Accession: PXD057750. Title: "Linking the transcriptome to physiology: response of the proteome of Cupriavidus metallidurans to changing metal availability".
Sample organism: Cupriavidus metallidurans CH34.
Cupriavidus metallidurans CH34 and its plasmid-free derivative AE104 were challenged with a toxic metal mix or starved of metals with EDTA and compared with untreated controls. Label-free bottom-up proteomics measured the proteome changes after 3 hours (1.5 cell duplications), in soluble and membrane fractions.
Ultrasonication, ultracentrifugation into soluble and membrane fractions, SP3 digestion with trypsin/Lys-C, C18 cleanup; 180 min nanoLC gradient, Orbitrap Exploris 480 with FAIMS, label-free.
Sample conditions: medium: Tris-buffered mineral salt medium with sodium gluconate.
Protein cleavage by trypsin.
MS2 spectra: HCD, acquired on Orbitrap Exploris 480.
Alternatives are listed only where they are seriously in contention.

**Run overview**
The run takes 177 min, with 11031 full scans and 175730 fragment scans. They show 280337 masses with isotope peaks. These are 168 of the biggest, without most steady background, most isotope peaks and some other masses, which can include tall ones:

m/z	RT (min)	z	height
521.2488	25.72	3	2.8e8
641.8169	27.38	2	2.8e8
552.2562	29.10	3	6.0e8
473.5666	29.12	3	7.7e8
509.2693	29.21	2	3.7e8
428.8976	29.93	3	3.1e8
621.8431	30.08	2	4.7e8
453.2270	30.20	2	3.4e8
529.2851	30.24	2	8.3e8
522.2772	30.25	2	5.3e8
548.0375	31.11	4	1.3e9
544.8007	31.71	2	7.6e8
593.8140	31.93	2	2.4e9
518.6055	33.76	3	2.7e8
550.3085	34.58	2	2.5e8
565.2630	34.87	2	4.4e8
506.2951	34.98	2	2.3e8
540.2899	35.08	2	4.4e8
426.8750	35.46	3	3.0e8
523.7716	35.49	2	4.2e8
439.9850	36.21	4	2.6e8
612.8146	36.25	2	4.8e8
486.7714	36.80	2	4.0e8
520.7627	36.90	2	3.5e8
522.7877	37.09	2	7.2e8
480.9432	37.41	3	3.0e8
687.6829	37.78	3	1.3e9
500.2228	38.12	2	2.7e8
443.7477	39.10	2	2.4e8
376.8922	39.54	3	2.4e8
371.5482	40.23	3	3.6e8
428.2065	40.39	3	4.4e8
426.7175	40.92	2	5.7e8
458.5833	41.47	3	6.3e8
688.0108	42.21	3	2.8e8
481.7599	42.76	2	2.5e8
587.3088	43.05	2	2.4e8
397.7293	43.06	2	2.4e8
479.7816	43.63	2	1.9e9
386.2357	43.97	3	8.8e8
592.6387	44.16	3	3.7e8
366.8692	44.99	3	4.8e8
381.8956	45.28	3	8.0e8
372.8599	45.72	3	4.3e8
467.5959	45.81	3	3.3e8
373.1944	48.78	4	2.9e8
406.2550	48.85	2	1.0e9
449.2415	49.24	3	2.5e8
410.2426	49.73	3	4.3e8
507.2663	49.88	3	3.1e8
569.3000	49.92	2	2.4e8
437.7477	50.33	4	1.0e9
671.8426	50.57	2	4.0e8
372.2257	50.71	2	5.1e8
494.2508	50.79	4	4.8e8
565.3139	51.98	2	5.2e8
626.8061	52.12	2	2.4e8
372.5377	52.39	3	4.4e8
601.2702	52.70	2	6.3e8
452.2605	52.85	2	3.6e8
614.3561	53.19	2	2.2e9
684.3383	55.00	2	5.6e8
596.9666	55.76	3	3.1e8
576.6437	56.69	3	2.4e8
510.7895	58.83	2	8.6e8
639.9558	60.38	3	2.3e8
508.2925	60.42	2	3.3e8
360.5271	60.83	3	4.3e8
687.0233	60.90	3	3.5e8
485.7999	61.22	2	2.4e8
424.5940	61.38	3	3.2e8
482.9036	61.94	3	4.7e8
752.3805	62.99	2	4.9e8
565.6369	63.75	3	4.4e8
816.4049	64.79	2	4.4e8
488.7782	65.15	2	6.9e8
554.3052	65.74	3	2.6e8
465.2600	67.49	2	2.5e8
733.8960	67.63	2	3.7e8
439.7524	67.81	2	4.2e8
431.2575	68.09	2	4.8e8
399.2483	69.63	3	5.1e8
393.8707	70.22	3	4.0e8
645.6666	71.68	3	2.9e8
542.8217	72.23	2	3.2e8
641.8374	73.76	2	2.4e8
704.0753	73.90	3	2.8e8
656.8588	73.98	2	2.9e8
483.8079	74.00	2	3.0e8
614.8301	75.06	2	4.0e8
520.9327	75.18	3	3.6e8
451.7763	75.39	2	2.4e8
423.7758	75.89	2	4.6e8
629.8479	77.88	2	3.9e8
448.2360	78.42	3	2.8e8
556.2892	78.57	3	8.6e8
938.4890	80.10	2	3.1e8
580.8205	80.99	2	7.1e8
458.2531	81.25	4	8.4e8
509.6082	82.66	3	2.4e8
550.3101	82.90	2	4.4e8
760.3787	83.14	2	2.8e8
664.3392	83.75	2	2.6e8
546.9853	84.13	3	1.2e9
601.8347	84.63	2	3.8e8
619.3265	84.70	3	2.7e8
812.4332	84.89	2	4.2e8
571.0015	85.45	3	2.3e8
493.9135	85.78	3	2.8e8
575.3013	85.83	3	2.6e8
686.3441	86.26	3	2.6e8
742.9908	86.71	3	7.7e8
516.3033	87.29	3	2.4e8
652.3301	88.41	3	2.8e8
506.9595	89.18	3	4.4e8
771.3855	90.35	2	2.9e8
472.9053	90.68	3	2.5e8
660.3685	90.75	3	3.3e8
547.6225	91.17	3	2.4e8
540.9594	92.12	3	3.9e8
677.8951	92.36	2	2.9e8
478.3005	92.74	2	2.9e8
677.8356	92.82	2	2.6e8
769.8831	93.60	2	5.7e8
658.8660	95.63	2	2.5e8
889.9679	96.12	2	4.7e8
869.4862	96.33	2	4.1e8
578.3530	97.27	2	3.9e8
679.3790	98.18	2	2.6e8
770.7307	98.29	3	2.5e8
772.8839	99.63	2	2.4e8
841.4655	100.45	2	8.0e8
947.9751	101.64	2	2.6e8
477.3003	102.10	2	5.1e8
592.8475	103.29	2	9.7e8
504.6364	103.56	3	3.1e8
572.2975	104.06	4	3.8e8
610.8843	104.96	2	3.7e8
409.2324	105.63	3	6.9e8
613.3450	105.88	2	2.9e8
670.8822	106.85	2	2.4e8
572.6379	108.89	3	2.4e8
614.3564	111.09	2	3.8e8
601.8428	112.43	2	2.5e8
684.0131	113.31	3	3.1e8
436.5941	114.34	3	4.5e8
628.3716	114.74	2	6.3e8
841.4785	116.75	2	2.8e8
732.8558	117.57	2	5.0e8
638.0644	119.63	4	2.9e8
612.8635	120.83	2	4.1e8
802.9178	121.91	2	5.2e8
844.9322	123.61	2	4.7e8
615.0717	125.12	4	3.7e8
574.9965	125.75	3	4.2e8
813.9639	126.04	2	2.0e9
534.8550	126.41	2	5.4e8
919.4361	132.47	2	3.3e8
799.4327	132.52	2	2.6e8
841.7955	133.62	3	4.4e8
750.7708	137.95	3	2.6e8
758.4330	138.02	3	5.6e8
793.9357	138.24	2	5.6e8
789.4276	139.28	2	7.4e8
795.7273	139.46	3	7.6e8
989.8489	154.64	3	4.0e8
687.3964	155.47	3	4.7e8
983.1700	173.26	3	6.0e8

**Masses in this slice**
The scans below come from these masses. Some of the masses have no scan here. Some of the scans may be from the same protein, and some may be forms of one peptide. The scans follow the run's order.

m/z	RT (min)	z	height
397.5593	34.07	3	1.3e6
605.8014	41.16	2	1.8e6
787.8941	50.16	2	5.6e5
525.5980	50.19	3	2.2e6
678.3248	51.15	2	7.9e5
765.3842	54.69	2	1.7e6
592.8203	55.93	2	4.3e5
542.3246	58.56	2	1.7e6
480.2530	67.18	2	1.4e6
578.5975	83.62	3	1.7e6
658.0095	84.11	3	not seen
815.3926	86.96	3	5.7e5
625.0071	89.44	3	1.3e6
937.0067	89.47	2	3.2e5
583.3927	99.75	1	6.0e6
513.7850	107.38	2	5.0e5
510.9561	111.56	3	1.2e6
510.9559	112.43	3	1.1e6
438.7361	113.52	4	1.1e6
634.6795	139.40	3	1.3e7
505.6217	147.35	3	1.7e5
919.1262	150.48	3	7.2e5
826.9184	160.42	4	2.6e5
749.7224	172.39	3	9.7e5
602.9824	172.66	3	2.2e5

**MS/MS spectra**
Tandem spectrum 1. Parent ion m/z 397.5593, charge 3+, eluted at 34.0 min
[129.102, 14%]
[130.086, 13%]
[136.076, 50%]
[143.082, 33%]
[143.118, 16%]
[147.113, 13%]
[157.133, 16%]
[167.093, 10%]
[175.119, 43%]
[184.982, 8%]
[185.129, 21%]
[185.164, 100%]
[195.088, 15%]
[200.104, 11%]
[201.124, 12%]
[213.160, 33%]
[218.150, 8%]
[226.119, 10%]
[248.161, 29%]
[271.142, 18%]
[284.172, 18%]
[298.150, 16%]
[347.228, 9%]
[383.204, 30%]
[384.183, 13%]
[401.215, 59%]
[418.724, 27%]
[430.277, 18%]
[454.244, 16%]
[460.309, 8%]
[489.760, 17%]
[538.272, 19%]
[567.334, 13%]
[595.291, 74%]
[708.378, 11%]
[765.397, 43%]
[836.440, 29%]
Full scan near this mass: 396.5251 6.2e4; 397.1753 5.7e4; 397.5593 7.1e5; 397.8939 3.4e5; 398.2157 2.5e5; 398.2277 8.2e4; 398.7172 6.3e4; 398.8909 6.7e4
Best candidate: VLAAAGIGHPER
How sure: near certain
Protein: Tetraacyldisaccharide 4'-kinase (lpxK, Q1LR05)
Peak annotations: internal AA 143.082 | internal LA-CO 157.133 | internal GH-CO 167.093 | y1 175.119 | internal LA 185.129 | a2 185.164 | internal GH 195.088 | internal AAG 200.104 | b2 213.160 | internal AAAG 271.142 | y5++ 298.150 | y7++ 383.204 | y3-NH3 384.183 | y3 401.215 | y8++ 418.724 | y9++ 454.244 | y10++ 489.760 | y4 538.272 | y5 595.291 | y6 708.378 | y7 765.397 | y8 836.440

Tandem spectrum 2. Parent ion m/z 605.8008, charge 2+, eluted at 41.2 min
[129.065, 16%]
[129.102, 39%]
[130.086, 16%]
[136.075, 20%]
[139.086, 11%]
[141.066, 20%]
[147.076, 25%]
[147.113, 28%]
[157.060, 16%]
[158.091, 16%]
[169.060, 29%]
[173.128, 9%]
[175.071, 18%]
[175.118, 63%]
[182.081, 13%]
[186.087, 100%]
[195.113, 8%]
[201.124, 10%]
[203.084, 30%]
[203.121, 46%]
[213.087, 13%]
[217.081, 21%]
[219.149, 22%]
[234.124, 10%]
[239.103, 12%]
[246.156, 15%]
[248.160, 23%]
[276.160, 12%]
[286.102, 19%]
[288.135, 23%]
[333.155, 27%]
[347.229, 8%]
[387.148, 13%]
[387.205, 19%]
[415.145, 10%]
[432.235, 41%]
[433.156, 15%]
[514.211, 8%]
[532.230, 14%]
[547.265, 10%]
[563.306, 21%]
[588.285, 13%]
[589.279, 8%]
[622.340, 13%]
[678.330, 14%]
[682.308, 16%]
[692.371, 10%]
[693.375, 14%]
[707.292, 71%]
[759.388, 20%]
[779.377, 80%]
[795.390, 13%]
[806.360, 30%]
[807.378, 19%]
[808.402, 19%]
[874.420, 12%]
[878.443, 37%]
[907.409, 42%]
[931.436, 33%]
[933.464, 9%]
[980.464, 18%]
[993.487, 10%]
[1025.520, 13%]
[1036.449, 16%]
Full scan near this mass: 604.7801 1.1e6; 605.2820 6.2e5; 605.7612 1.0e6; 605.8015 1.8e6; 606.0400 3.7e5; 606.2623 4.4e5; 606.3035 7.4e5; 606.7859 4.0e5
Best candidate: ANFVTDSEVTK
How sure: near certain
Protein: Periplasmic nitrate reductase (napA, Q1LFZ5)
Peak annotations: y1-H2O 129.102 | y1-NH3 130.086 | y1 147.113 | a2 158.091 | b2-NH3 169.060 | b2 186.087 | y2 248.160 | b3 333.155 | y3 347.229 | internal TDSE 433.156 | y5 563.306 | y6 678.330 | y7 779.377 | y8 878.443 | y9 1025.520

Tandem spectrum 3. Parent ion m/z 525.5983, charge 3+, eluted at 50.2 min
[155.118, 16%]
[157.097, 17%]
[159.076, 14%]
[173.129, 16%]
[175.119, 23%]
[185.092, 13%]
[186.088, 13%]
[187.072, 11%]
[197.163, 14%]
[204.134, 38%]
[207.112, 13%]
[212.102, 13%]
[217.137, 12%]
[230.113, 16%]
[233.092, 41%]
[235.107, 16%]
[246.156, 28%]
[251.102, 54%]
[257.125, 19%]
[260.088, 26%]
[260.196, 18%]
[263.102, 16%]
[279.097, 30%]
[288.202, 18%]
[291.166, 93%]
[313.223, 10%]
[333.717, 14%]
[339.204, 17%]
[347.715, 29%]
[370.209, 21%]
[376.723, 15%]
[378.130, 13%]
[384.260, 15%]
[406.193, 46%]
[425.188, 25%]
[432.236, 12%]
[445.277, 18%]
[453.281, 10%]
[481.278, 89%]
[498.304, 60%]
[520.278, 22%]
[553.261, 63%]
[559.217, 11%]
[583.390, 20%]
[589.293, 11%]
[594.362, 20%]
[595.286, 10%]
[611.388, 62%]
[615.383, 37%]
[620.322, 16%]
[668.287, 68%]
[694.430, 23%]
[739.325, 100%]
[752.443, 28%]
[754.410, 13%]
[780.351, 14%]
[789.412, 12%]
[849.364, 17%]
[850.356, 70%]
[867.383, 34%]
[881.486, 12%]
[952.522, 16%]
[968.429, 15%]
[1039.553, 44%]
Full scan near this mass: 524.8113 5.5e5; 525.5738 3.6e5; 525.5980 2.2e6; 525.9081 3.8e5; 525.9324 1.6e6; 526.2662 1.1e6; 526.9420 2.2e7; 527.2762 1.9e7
Best candidate: YDGSISAEHGIGQLK
How sure: near certain
Protein: Glycolate oxidase subunit GlcD (glcD, Q1LMF7)
Peak annotations: a2 251.102 | y2 260.196 | b2 279.097 | y7++ 376.723 | y8-H2O++ 432.236 | y4 445.277 | y10++ 520.278 | y6 615.383 | y7 752.443 | y8 881.486 | y9 952.522 | y10 1039.553

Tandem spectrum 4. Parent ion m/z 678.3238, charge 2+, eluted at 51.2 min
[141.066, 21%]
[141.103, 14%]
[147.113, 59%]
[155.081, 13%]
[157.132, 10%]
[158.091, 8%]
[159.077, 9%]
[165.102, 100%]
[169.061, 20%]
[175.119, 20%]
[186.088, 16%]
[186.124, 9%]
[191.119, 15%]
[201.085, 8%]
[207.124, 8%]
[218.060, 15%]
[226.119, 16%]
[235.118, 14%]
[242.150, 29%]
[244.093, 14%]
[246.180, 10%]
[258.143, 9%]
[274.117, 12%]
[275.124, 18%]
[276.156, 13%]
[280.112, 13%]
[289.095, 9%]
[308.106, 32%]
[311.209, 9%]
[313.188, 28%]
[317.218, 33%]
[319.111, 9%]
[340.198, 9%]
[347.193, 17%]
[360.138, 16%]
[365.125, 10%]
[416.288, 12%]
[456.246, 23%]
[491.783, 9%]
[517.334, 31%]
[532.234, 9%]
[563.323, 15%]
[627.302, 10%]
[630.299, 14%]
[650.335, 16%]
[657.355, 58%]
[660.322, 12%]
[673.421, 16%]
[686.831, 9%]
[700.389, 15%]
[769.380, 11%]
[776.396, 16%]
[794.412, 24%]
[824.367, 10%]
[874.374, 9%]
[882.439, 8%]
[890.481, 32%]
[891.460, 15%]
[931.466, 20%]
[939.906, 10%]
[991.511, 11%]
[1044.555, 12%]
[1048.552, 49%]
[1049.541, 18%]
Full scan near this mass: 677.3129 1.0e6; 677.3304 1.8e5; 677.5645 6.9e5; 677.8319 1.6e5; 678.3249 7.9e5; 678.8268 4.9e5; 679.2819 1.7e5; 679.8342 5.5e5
Best candidate: FC(cam)GTGC(cam)GVTVAVK
How sure: near certain
Protein: Periplasmic nitrate reductase (napA, Q1LFZ5)
Peak annotations: y1 147.113 | y2 246.180 | internal GVT 258.143 | a2 280.112 | b2 308.106 | y3 317.218 | b3 365.125 | y4 416.288 | y5 517.334 | y7 673.421 | y9 890.481 | y10 991.511 | y11 1048.552

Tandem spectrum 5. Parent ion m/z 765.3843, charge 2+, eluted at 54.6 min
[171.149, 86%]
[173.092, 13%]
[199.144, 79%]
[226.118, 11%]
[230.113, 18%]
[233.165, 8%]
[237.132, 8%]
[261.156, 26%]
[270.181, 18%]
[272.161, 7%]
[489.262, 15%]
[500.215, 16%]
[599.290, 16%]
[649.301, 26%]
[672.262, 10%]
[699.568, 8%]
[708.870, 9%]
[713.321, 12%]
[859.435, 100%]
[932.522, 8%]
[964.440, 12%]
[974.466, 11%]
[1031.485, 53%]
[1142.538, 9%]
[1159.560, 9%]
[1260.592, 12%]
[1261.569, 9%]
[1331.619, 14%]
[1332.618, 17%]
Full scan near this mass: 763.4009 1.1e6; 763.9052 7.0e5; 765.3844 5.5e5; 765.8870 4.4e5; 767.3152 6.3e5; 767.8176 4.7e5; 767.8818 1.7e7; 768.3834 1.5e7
Best candidate: VVATQGDPLC(cam)EVNK
How sure: near certain
Protein: Periplasmic nitrate reductase (napA, Q1LFZ5)
Peak annotations: a2 171.149 | internal AT 173.092 | b2 199.144 | internal TQ 230.113 | y2 261.156 | b3 270.181 | internal VAT 272.161 | y4 489.262 | internal PLC(cam)E 500.215 | internal PLC(cam)EV 599.290 | y5 649.301 | y7 859.435 | y8 974.466 | y9 1031.485 | y10 1159.560 | y11 1260.592 | y12 1331.619 | y12 M+1 1332.618

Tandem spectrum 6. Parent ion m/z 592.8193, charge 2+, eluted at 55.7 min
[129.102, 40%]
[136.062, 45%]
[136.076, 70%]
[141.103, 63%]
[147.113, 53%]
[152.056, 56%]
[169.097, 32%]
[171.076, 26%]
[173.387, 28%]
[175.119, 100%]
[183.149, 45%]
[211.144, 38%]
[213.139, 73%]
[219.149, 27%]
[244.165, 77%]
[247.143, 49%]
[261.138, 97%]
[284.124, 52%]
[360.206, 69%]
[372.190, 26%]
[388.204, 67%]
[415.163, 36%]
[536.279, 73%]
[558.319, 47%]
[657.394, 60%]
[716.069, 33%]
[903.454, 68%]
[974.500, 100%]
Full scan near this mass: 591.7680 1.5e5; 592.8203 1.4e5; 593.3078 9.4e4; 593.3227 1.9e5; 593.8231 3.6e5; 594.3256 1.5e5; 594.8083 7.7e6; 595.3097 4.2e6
Best candidate: LPADMVVTNPK
How sure: very likely
Protein: Periplasmic nitrate reductase (napA, Q1LFZ5)
Peak annotations: y1-H2O 129.102 | y1 147.113 | a2 183.149 | b2 211.144 | y2 244.165 | internal PAD 284.124 | internal PADM 415.163 | y10++ 536.279 | y5 558.319 | y6 657.394 | y8 903.454 | y9 974.500

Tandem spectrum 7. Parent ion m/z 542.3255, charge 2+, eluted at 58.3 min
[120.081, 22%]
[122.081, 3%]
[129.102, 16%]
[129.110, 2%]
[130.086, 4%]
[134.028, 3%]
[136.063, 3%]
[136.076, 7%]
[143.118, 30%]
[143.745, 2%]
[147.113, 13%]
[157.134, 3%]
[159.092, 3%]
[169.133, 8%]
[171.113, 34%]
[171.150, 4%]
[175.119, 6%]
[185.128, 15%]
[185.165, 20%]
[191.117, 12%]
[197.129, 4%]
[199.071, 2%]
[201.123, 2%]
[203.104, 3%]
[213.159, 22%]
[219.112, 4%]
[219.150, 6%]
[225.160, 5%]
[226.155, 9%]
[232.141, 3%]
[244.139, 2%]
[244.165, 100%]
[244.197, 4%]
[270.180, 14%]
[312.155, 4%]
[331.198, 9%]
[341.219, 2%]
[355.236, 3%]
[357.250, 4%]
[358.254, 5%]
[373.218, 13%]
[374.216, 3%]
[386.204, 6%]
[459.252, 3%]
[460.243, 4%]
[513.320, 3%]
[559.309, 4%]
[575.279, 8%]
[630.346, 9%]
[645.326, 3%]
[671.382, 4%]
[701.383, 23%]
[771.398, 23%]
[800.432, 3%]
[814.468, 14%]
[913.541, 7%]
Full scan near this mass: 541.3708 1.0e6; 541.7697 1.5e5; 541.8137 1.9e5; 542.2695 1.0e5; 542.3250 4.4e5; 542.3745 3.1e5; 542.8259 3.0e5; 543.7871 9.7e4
Best candidate: AVVLAAVESPK
How sure: near certain
Protein: Glycolate oxidase subunit GlcD (glcD, Q1LMF7)
Peak annotations: y1-H2O 129.102 | y1-NH3 130.086 | a2 143.118 | y1 147.113 | internal LA-CO 157.134 | b2 171.113 | internal LA 185.128 | internal VL-CO 185.165 | internal VL 213.159 | y2-H2O 226.155 | y2 244.165 | b3 270.180 | y3 331.198 | internal VLAA 355.236 | y4 460.243 | y5 559.309 | y6 630.346 | y7 701.383 | y8 814.468 | y9 913.541

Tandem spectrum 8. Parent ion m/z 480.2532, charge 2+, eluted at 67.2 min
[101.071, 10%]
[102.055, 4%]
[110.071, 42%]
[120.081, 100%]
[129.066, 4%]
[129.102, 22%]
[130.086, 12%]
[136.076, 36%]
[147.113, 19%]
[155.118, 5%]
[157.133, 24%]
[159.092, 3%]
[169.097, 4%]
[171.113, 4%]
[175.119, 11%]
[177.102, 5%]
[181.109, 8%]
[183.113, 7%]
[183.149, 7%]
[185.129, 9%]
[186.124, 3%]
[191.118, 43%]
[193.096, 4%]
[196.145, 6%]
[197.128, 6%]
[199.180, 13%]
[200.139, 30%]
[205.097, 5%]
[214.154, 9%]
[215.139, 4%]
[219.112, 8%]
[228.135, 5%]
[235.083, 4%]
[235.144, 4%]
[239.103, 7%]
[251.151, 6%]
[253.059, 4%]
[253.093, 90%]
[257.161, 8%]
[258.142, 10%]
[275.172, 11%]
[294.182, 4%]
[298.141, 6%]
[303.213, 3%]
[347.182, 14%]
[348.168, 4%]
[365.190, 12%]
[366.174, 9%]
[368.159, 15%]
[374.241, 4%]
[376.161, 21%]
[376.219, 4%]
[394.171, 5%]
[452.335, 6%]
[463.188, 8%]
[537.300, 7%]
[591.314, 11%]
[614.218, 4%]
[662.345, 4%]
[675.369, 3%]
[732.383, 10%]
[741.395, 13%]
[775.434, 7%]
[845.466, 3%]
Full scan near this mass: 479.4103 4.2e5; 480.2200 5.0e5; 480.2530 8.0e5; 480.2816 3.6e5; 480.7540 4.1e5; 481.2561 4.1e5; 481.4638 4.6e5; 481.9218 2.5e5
Best candidate: AFGFYVQK
How sure: very likely
Protein: Periplasmic nitrate reductase (napA, Q1LFZ5)
Peak annotations: immonium Q 101.071 | immonium F 120.081 | y1-H2O 129.102 | y1-NH3 130.086 | immonium Y 136.076 | y1 147.113 | a2 191.118 | b2 219.112 | y2-H2O 257.161 | y2-NH3 258.142 | y2 275.172 | internal GFY 368.159 | y3 374.241 | y4 537.300 | y6 741.395

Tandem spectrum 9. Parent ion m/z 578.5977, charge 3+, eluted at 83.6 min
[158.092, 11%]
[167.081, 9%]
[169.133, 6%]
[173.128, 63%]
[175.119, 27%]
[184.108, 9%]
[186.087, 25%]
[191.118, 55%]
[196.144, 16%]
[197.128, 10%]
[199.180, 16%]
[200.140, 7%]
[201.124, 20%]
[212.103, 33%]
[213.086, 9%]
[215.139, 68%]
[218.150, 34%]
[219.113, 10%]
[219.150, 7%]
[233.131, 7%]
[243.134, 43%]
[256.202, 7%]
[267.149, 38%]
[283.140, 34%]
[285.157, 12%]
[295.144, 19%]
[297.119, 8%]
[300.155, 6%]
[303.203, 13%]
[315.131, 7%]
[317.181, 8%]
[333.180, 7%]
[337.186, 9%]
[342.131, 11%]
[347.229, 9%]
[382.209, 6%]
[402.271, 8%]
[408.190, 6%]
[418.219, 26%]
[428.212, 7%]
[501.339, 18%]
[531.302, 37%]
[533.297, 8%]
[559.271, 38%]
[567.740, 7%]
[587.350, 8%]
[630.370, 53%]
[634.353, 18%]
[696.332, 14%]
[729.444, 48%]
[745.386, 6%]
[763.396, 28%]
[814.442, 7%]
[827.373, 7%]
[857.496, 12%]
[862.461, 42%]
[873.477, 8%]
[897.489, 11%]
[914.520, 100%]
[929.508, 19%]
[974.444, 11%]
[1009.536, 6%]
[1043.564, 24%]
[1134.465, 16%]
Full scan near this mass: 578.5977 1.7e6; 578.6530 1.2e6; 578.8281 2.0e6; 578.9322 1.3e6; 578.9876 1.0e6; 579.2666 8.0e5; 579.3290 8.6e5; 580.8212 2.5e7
Best candidate: AFPNAVC(cam)FMHPEDAK
How sure: near certain
Protein: Periplasmic nitrate reductase (napA, Q1LFZ5)
Peak annotations: a2 191.118 | y2-H2O 200.140 | y2-NH3 201.124 | y2 218.150 | b2 219.113 | y3 333.180 | y5 559.271 | y9++ 567.740 | y6 696.332 | y7 827.373 | y8 974.444 | y9 1134.465
Likely interfering peptide: LEGQVVLGWR, charge 2, m/z 578.83; its peaks: y1 175.119 | b2 243.134 | b3 300.155 | y3 418.219 | b4 428.212 | y4 531.302 | y5 630.370 | y6 729.444 | y7 857.496 | y8 914.520 | y9 1043.564

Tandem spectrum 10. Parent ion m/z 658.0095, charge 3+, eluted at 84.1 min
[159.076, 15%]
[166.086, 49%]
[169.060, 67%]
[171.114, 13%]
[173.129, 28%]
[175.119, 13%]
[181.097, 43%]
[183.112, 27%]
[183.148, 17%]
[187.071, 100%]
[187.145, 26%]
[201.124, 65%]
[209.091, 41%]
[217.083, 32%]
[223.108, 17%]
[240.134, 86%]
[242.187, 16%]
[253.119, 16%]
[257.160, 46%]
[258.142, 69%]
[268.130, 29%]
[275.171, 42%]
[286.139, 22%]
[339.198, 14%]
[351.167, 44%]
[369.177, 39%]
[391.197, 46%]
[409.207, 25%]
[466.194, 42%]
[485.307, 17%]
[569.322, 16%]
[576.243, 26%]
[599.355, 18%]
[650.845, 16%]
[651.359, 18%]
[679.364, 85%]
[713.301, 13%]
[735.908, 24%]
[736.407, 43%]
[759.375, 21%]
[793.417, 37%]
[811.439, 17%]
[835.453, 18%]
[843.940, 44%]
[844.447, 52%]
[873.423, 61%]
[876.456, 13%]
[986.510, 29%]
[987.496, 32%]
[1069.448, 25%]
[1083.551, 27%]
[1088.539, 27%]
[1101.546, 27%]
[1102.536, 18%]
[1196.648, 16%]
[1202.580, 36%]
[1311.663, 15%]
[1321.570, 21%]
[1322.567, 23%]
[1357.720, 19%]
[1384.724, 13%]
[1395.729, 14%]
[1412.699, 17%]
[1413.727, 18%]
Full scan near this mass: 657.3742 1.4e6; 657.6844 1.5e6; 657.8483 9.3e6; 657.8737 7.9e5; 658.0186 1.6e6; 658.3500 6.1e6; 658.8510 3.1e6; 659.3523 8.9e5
Best candidate: EGVTDIGYGLRPDNPLQK
How sure: near certain
Protein: Periplasmic nitrate reductase (napA, Q1LFZ5)
Peak annotations: a2 159.076 | b2-H2O 169.060 | b2 187.071 | y2-H2O 257.160 | a3 258.142 | b3-H2O 268.130 | y2 275.171 | b3 286.139 | b4-H2O 369.177 | internal IGYG 391.197 | y4 485.307 | y10++ 569.322 | y5 599.355 | y11++ 650.845 | y12++ 679.364 | y13++ 735.908 | y14++ 793.417 | y15++ 843.940 | y15++ M+1 844.447 | precursor++ 986.510 | y12 1357.720

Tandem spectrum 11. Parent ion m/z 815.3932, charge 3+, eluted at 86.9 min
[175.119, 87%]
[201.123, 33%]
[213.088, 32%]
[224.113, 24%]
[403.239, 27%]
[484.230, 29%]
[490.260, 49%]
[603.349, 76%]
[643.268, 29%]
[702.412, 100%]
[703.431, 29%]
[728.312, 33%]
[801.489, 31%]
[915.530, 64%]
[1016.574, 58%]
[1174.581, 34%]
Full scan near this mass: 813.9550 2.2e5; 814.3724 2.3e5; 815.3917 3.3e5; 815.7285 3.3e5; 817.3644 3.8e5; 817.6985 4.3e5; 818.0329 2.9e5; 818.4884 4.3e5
Best candidate: GGNTGLC(cam)GGAAPDGNQTNVVLSLDR picked at isotope +1
How sure: very likely
Protein: Glycolate oxidase subunit GlcD (glcD, Q1LMF7)
Peak annotations: y1 175.119 | internal LS 201.123 | internal PD 213.088 | y4 490.260 | y5 603.349 | y6 702.412 | y7 801.489 | y8 915.530 | y9 1016.574

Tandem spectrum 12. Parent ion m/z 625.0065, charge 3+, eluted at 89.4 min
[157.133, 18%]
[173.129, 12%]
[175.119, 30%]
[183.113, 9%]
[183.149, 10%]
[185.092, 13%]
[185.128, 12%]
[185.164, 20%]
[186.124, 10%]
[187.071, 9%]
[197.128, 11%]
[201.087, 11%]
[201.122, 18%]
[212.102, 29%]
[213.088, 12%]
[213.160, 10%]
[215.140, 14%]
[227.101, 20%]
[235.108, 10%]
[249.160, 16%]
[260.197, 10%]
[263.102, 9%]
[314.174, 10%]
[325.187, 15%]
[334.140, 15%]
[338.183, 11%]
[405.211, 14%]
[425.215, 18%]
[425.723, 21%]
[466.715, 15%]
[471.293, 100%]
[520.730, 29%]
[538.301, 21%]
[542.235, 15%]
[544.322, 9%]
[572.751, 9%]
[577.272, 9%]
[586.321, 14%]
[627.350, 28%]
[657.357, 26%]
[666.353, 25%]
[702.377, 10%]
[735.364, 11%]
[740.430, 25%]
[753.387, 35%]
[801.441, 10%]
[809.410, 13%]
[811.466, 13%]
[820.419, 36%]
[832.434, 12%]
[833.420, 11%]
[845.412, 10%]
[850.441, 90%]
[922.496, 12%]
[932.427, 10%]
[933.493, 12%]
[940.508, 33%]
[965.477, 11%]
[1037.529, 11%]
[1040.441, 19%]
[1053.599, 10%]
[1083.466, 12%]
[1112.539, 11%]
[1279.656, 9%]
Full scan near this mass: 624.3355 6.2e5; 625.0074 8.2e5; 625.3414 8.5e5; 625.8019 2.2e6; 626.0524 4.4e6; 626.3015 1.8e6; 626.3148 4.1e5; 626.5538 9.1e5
Best candidate: KQLEQLAELYADPNLK
How sure: near certain
Protein: Periplasmic nitrate reductase (napA, Q1LFZ5)
Peak annotations: y2 260.197 | b5++ 314.174 | internal PNL 325.187 | y4 471.293 | y5 586.321 | b5 627.350 | y6 657.357 | b6 740.430 | b7 811.466 | y7 820.419 | b8-H2O 922.496 | y8 933.493 | b8 940.508 | b9 1053.599

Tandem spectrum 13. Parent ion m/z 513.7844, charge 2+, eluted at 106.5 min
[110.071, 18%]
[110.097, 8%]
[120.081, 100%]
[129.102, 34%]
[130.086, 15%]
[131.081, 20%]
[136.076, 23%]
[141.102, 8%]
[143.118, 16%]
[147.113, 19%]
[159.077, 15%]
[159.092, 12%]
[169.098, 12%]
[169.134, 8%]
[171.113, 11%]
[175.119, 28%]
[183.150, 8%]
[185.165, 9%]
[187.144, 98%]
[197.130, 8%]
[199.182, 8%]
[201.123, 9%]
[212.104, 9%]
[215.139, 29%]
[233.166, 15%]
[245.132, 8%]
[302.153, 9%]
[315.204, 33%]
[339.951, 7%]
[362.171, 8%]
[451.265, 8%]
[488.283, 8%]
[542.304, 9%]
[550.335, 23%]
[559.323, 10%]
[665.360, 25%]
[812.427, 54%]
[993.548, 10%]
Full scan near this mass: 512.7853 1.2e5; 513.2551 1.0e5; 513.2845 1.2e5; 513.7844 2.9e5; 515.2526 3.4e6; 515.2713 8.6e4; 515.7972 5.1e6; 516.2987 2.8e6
Best candidate: TLFDVLYR
How sure: very likely
Protein: Periplasmic nitrate reductase (napA, Q1LFZ5)
Peak annotations: immonium F 120.081 | immonium Y 136.076 | y1 175.119 | a2 187.144 | b2-H2O 197.130 | b2 215.139 | internal FDV 362.171 | y3 451.265 | y4 550.335 | y5 665.360 | y6 812.427

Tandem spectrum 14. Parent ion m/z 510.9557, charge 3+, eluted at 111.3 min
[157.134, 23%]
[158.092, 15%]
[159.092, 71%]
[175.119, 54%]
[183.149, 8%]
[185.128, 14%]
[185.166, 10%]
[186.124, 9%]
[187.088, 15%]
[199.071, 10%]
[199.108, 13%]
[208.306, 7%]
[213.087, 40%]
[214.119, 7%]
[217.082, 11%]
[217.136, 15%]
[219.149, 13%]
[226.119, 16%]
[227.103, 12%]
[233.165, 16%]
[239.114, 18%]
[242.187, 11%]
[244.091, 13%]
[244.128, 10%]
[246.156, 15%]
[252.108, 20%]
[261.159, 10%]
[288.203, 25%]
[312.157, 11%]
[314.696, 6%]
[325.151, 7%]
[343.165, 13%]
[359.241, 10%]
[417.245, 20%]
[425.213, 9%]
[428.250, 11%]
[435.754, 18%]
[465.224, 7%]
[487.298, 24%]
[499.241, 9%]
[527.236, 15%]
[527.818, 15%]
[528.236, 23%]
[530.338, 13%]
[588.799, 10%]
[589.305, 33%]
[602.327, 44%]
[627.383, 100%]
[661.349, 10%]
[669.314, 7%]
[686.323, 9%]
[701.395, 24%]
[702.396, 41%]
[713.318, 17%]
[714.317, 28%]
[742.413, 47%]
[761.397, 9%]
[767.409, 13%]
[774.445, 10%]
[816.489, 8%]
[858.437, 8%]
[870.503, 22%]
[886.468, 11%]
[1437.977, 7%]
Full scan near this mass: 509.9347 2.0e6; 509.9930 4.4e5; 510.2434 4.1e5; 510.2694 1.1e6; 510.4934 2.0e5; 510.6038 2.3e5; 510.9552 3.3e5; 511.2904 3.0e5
Best candidate: ESFLALKDPLELR
How sure: near certain
Protein: Glycolate oxidase subunit GlcD (glcD, Q1LMF7)
Peak annotations: y1-NH3 158.092 | y1 175.119 | b2-H2O 199.071 | b2 217.082 | y2 288.203 | y3 417.245 | internal ALKD 428.250 | y7++ 435.754 | y9++ 527.818 | y4 530.338 | y5 627.383 | b6 661.349 | y6 742.413 | y7 870.503 | b8-H2O 886.468
Likely interfering peptide: HNAGFWLVDQLAR, charge 3, m/z 509.60; its peaks: y2 246.156 | b2 252.108 | y3 359.241 | y4 487.298 | b5 527.236 | y5 602.327 | y6 701.395 | b6 713.318

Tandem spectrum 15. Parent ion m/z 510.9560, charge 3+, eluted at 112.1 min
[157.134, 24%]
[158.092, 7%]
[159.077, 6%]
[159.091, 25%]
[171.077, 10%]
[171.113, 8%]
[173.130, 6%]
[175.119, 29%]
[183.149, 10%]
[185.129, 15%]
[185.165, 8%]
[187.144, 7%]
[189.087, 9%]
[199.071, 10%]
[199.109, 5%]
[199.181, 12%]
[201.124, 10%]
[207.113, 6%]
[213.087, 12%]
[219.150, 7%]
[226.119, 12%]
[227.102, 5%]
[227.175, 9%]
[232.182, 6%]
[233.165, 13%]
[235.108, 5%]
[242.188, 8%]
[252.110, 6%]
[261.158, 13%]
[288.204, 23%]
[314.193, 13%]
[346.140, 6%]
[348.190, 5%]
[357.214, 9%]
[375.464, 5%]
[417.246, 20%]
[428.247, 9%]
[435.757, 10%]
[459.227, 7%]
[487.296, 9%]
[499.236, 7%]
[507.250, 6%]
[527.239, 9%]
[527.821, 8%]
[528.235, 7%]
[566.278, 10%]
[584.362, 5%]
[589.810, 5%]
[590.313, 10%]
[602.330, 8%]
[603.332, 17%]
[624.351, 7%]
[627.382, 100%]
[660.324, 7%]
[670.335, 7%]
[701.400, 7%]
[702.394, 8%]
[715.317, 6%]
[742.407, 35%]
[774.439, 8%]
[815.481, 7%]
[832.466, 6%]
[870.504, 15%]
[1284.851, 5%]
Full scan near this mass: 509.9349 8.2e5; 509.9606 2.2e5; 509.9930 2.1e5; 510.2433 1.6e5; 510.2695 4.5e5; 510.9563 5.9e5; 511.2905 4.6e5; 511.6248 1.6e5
Same precursor as scan 14. The peaks in common include scan 14's y1, y2, y3, y5, y6, y7, y7++ and y9++.
Best candidate: ESFLALKDPLELR
How sure: near certain
Protein: Glycolate oxidase subunit GlcD (glcD, Q1LMF7)
Peak annotations: internal LA-CO 157.134 | y1-NH3 158.092 | y1 175.119 | internal LA 185.129 | a2 189.087 | b2-H2O 199.071 | internal SF-CO 207.113 | internal DP 213.087 | internal FL-CO 233.165 | internal SF 235.108 | internal LK 242.188 | internal FL 261.158 | y2 288.204 | y5++ 314.193 | b3-H2O 346.140 | internal SFL 348.190 | internal LKD 357.214 | y3 417.246 | internal ALKD 428.247 | y7++ 435.757 | b4-H2O 459.227 | y9++ 527.821 | y10++ 584.362 | y5 627.382 | y12++ 701.400 | y6 742.407 | y7 870.504

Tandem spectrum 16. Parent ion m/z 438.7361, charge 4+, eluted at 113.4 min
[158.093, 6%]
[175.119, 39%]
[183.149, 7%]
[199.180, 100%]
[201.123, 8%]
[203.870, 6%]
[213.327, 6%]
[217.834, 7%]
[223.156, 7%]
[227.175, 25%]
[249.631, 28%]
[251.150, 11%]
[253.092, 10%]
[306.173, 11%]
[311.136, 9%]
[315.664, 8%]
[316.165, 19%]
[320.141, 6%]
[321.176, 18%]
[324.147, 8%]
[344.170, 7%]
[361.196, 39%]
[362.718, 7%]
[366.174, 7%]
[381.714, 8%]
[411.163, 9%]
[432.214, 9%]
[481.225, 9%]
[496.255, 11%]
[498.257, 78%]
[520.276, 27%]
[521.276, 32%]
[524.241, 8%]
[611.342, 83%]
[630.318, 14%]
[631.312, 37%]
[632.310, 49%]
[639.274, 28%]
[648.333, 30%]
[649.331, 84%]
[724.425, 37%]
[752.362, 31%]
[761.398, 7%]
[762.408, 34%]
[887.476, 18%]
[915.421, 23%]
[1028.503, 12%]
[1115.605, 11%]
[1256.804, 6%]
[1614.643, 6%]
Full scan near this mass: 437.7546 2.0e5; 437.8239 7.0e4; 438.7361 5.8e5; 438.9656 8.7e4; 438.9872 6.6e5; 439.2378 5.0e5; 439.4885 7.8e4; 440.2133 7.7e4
Best candidate: LGTDHIDLYLLHWR
How sure: near certain
Protein: Oxidoreductase (2,5-didehydrogluconate reductase) (Rmet_3081, Q1LIS3)
Peak annotations: y1-NH3 158.093 | y1 175.119 | y3++ 249.631 | y4++ 306.173 | y2-NH3 344.170 | y2 361.196 | y5++ 362.718 | internal GTDH 411.163 | y3-NH3 481.225 | y3 498.257 | b5 524.241 | y4 611.342 | y5 724.425 | b7 752.362 | y6 887.476 | b9 1028.503 | y8 1115.605

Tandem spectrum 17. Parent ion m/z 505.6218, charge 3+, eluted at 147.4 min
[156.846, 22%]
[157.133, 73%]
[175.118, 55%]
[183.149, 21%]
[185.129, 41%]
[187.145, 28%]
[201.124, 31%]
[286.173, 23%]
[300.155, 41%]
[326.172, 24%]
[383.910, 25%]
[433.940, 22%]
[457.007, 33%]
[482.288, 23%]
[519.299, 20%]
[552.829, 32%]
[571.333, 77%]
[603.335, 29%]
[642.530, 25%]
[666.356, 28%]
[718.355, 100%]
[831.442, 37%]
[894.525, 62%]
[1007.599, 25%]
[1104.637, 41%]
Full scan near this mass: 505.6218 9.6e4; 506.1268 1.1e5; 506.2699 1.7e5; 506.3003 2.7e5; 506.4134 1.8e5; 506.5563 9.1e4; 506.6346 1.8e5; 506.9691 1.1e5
Best candidate: RGIEFDLLPWLR
How sure: very likely
Protein: Oxidoreductase (2,5-didehydrogluconate reductase) (Rmet_3081, Q1LIS3)
Peak annotations: y1 175.118 | y4++ 286.173 | internal GIE 300.155 | y4 571.333 | b5 603.335 | b6 718.355 | b7 831.442 | y7-H2O 894.525

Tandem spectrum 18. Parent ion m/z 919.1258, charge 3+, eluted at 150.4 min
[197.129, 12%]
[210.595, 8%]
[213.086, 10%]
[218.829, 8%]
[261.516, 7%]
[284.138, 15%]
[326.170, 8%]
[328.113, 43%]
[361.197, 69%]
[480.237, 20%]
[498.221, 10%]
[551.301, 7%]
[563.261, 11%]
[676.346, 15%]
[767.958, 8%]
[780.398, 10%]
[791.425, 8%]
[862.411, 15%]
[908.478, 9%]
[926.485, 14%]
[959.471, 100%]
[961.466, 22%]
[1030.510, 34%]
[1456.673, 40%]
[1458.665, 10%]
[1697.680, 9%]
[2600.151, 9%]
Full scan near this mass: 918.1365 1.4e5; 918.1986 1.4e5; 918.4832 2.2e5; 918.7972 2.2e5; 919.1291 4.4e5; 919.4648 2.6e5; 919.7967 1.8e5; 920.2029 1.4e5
Best candidate: LTETLGPDVVTTAPDDVAPWLSDWR picked at isotope +1
How sure: very likely
Protein: Glycolate oxidase subunit GlcD (glcD, Q1LMF7)
Peak annotations: b2-H2O 197.129 | internal PD 213.086 | internal PW 284.138 | b3-H2O 326.170 | internal PDD 328.113 | y2 361.197 | y7++ 480.237 | internal PDDVA 498.221 | y4 563.261 | y5 676.346 | y6 862.411 | b9-H2O 908.478 | b9 926.485 | y7 959.471 | y8 1030.510 | y12 1456.673

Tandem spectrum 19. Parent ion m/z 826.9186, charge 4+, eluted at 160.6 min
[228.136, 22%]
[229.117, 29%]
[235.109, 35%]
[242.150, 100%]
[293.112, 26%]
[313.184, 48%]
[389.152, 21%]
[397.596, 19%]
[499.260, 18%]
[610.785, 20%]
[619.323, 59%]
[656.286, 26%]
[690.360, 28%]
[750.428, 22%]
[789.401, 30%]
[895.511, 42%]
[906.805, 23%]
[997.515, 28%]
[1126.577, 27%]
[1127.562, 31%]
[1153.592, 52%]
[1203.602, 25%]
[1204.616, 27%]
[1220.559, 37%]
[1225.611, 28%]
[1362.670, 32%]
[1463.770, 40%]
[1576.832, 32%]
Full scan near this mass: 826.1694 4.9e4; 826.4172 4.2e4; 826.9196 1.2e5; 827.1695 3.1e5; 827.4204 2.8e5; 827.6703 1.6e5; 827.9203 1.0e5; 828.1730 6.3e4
Best candidate: LQAYEFFTGAC(cam)LDLVLTHVEGIHAPFAER
How sure: very likely
Protein: Glycolate oxidase subunit GlcD (glcD, Q1LMF7)
Peak annotations: internal LD 229.117 | b2 242.150 | internal YE 293.112 | b3 313.184 | y9++ 499.260 | y5 619.323 | y6 690.360 | y9 997.515 | y10 1126.577 | y22++ 1203.602 | y11 1225.611 | y12 1362.670 | y14 1576.832

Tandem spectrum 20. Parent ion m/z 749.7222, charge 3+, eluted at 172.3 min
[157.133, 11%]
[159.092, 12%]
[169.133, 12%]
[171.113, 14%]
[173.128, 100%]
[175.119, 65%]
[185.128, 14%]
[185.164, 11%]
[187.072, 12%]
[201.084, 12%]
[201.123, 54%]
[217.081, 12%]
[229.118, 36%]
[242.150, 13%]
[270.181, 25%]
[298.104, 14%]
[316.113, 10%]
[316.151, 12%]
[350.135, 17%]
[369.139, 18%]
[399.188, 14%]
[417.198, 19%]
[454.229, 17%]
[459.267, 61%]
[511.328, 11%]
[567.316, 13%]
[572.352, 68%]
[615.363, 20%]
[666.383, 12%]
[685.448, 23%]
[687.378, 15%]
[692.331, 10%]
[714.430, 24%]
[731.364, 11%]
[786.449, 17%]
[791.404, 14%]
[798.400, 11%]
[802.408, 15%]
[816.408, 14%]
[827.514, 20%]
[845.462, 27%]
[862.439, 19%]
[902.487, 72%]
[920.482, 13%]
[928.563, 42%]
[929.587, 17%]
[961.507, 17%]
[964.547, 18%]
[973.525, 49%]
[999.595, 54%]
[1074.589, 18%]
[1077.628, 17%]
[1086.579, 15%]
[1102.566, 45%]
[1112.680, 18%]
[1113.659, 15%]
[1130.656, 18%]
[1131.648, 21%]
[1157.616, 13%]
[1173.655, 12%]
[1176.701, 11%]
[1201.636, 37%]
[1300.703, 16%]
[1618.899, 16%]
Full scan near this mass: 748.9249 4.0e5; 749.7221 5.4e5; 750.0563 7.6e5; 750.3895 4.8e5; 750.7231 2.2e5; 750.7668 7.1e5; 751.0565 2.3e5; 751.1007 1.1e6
Best candidate: SIDTIANTMVVEAGC(cam)ILGNLR
How sure: near certain
Protein: Glycolate oxidase subunit GlcD (glcD, Q1LMF7)
Peak annotations: internal IA-CO 157.133 | internal LG 171.113 | a2 173.128 | y1 175.119 | internal IA 185.128 | b2 201.123 | internal DT 217.081 | internal ID 229.118 | b3 316.151 | b4-H2O 399.188 | b4 417.198 | y4 459.267 | y5 572.352 | b8-H2O 798.400 | b8 816.408 | y7 845.462 | y8 902.487 | y9 973.525 | y10 1102.566 | y11 1201.636 | y12 1300.703

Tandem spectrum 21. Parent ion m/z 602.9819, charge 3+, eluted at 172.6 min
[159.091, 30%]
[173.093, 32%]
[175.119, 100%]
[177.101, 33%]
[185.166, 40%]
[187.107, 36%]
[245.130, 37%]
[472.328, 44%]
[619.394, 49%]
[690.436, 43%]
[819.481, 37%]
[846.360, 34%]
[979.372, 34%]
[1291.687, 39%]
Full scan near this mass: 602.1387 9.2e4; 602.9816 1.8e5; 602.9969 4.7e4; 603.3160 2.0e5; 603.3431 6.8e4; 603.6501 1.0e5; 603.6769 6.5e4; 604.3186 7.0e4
Best candidate: GDVPFEETIEAFLALR
How sure: very likely
Protein: Oxidoreductase (2,5-didehydrogluconate reductase) (Rmet_3081, Q1LIS3)
Peak annotations: y1 175.119 | internal PF 245.130 | y4 472.328 | y5 619.394 | y6 690.436 | y7 819.481 | y11 1291.687

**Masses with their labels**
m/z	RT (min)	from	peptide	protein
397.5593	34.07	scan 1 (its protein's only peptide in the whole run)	VLAAAGIGHPER	lpxK (rests on one peptide)
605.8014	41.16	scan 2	ANFVTDSEVTK	napA
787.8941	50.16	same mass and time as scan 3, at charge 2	YDGSISAEHGIGQLK	glcD
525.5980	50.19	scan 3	YDGSISAEHGIGQLK	glcD
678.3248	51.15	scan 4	FC(cam)GTGC(cam)GVTVAVK	napA
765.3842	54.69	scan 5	VVATQGDPLC(cam)EVNK	napA
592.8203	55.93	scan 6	LPADMVVTNPK	napA
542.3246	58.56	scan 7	AVVLAAVESPK	glcD
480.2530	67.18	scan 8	AFGFYVQK	napA
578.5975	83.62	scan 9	AFPNAVC(cam)FMHPEDAK	napA
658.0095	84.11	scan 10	EGVTDIGYGLRPDNPLQK	napA
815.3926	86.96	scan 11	GGNTGLC(cam)GGAAPDGNQTNVVLSLDR picked at isotope +1	glcD
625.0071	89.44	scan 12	KQLEQLAELYADPNLK	napA
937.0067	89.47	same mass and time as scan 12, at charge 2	KQLEQLAELYADPNLK	napA
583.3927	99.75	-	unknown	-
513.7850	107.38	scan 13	TLFDVLYR	napA
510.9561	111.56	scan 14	ESFLALKDPLELR	glcD
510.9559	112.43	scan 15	ESFLALKDPLELR	glcD
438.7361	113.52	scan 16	LGTDHIDLYLLHWR	Oxidoreductase (2,5-didehydrogluconate reductase) (Q1LIS3)
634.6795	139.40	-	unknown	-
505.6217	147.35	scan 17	RGIEFDLLPWLR	Oxidoreductase (2,5-didehydrogluconate reductase) (Q1LIS3)
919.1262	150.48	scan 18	LTETLGPDVVTTAPDDVAPWLSDWR picked at isotope +1	glcD
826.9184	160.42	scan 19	LQAYEFFTGAC(cam)LDLVLTHVEGIHAPFAER	glcD
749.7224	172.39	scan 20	SIDTIANTMVVEAGC(cam)ILGNLR	glcD
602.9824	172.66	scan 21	GDVPFEETIEAFLALR	Oxidoreductase (2,5-didehydrogluconate reductase) (Q1LIS3)

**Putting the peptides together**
- Scans 2, 4, 5, 6, 8, 9, 10, 12 and 13: 9 peptides of Periplasmic nitrate reductase (napA, Q1LFZ5). These scans cover residues 30-40, 50-62, 66-79, 296-313, 353-368, 430-440, 593-600, 623-630 and 743-757 of its 831 residues.
- Scans 3, 7, 11, 14, 15, 18, 19 and 20: 7 peptides of Glycolate oxidase subunit GlcD (glcD, Q1LMF7). These scans cover residues 10-34, 71-95, 101-121, 223-233, 250-278, 421-435 and 437-449 of its 470 residues.
- Scans 16, 17 and 21: 3 peptides of Oxidoreductase (2,5-didehydrogluconate reductase) (Rmet_3081, Q1LIS3). These scans cover residues 100-129 and 171-182 of its 277 residues.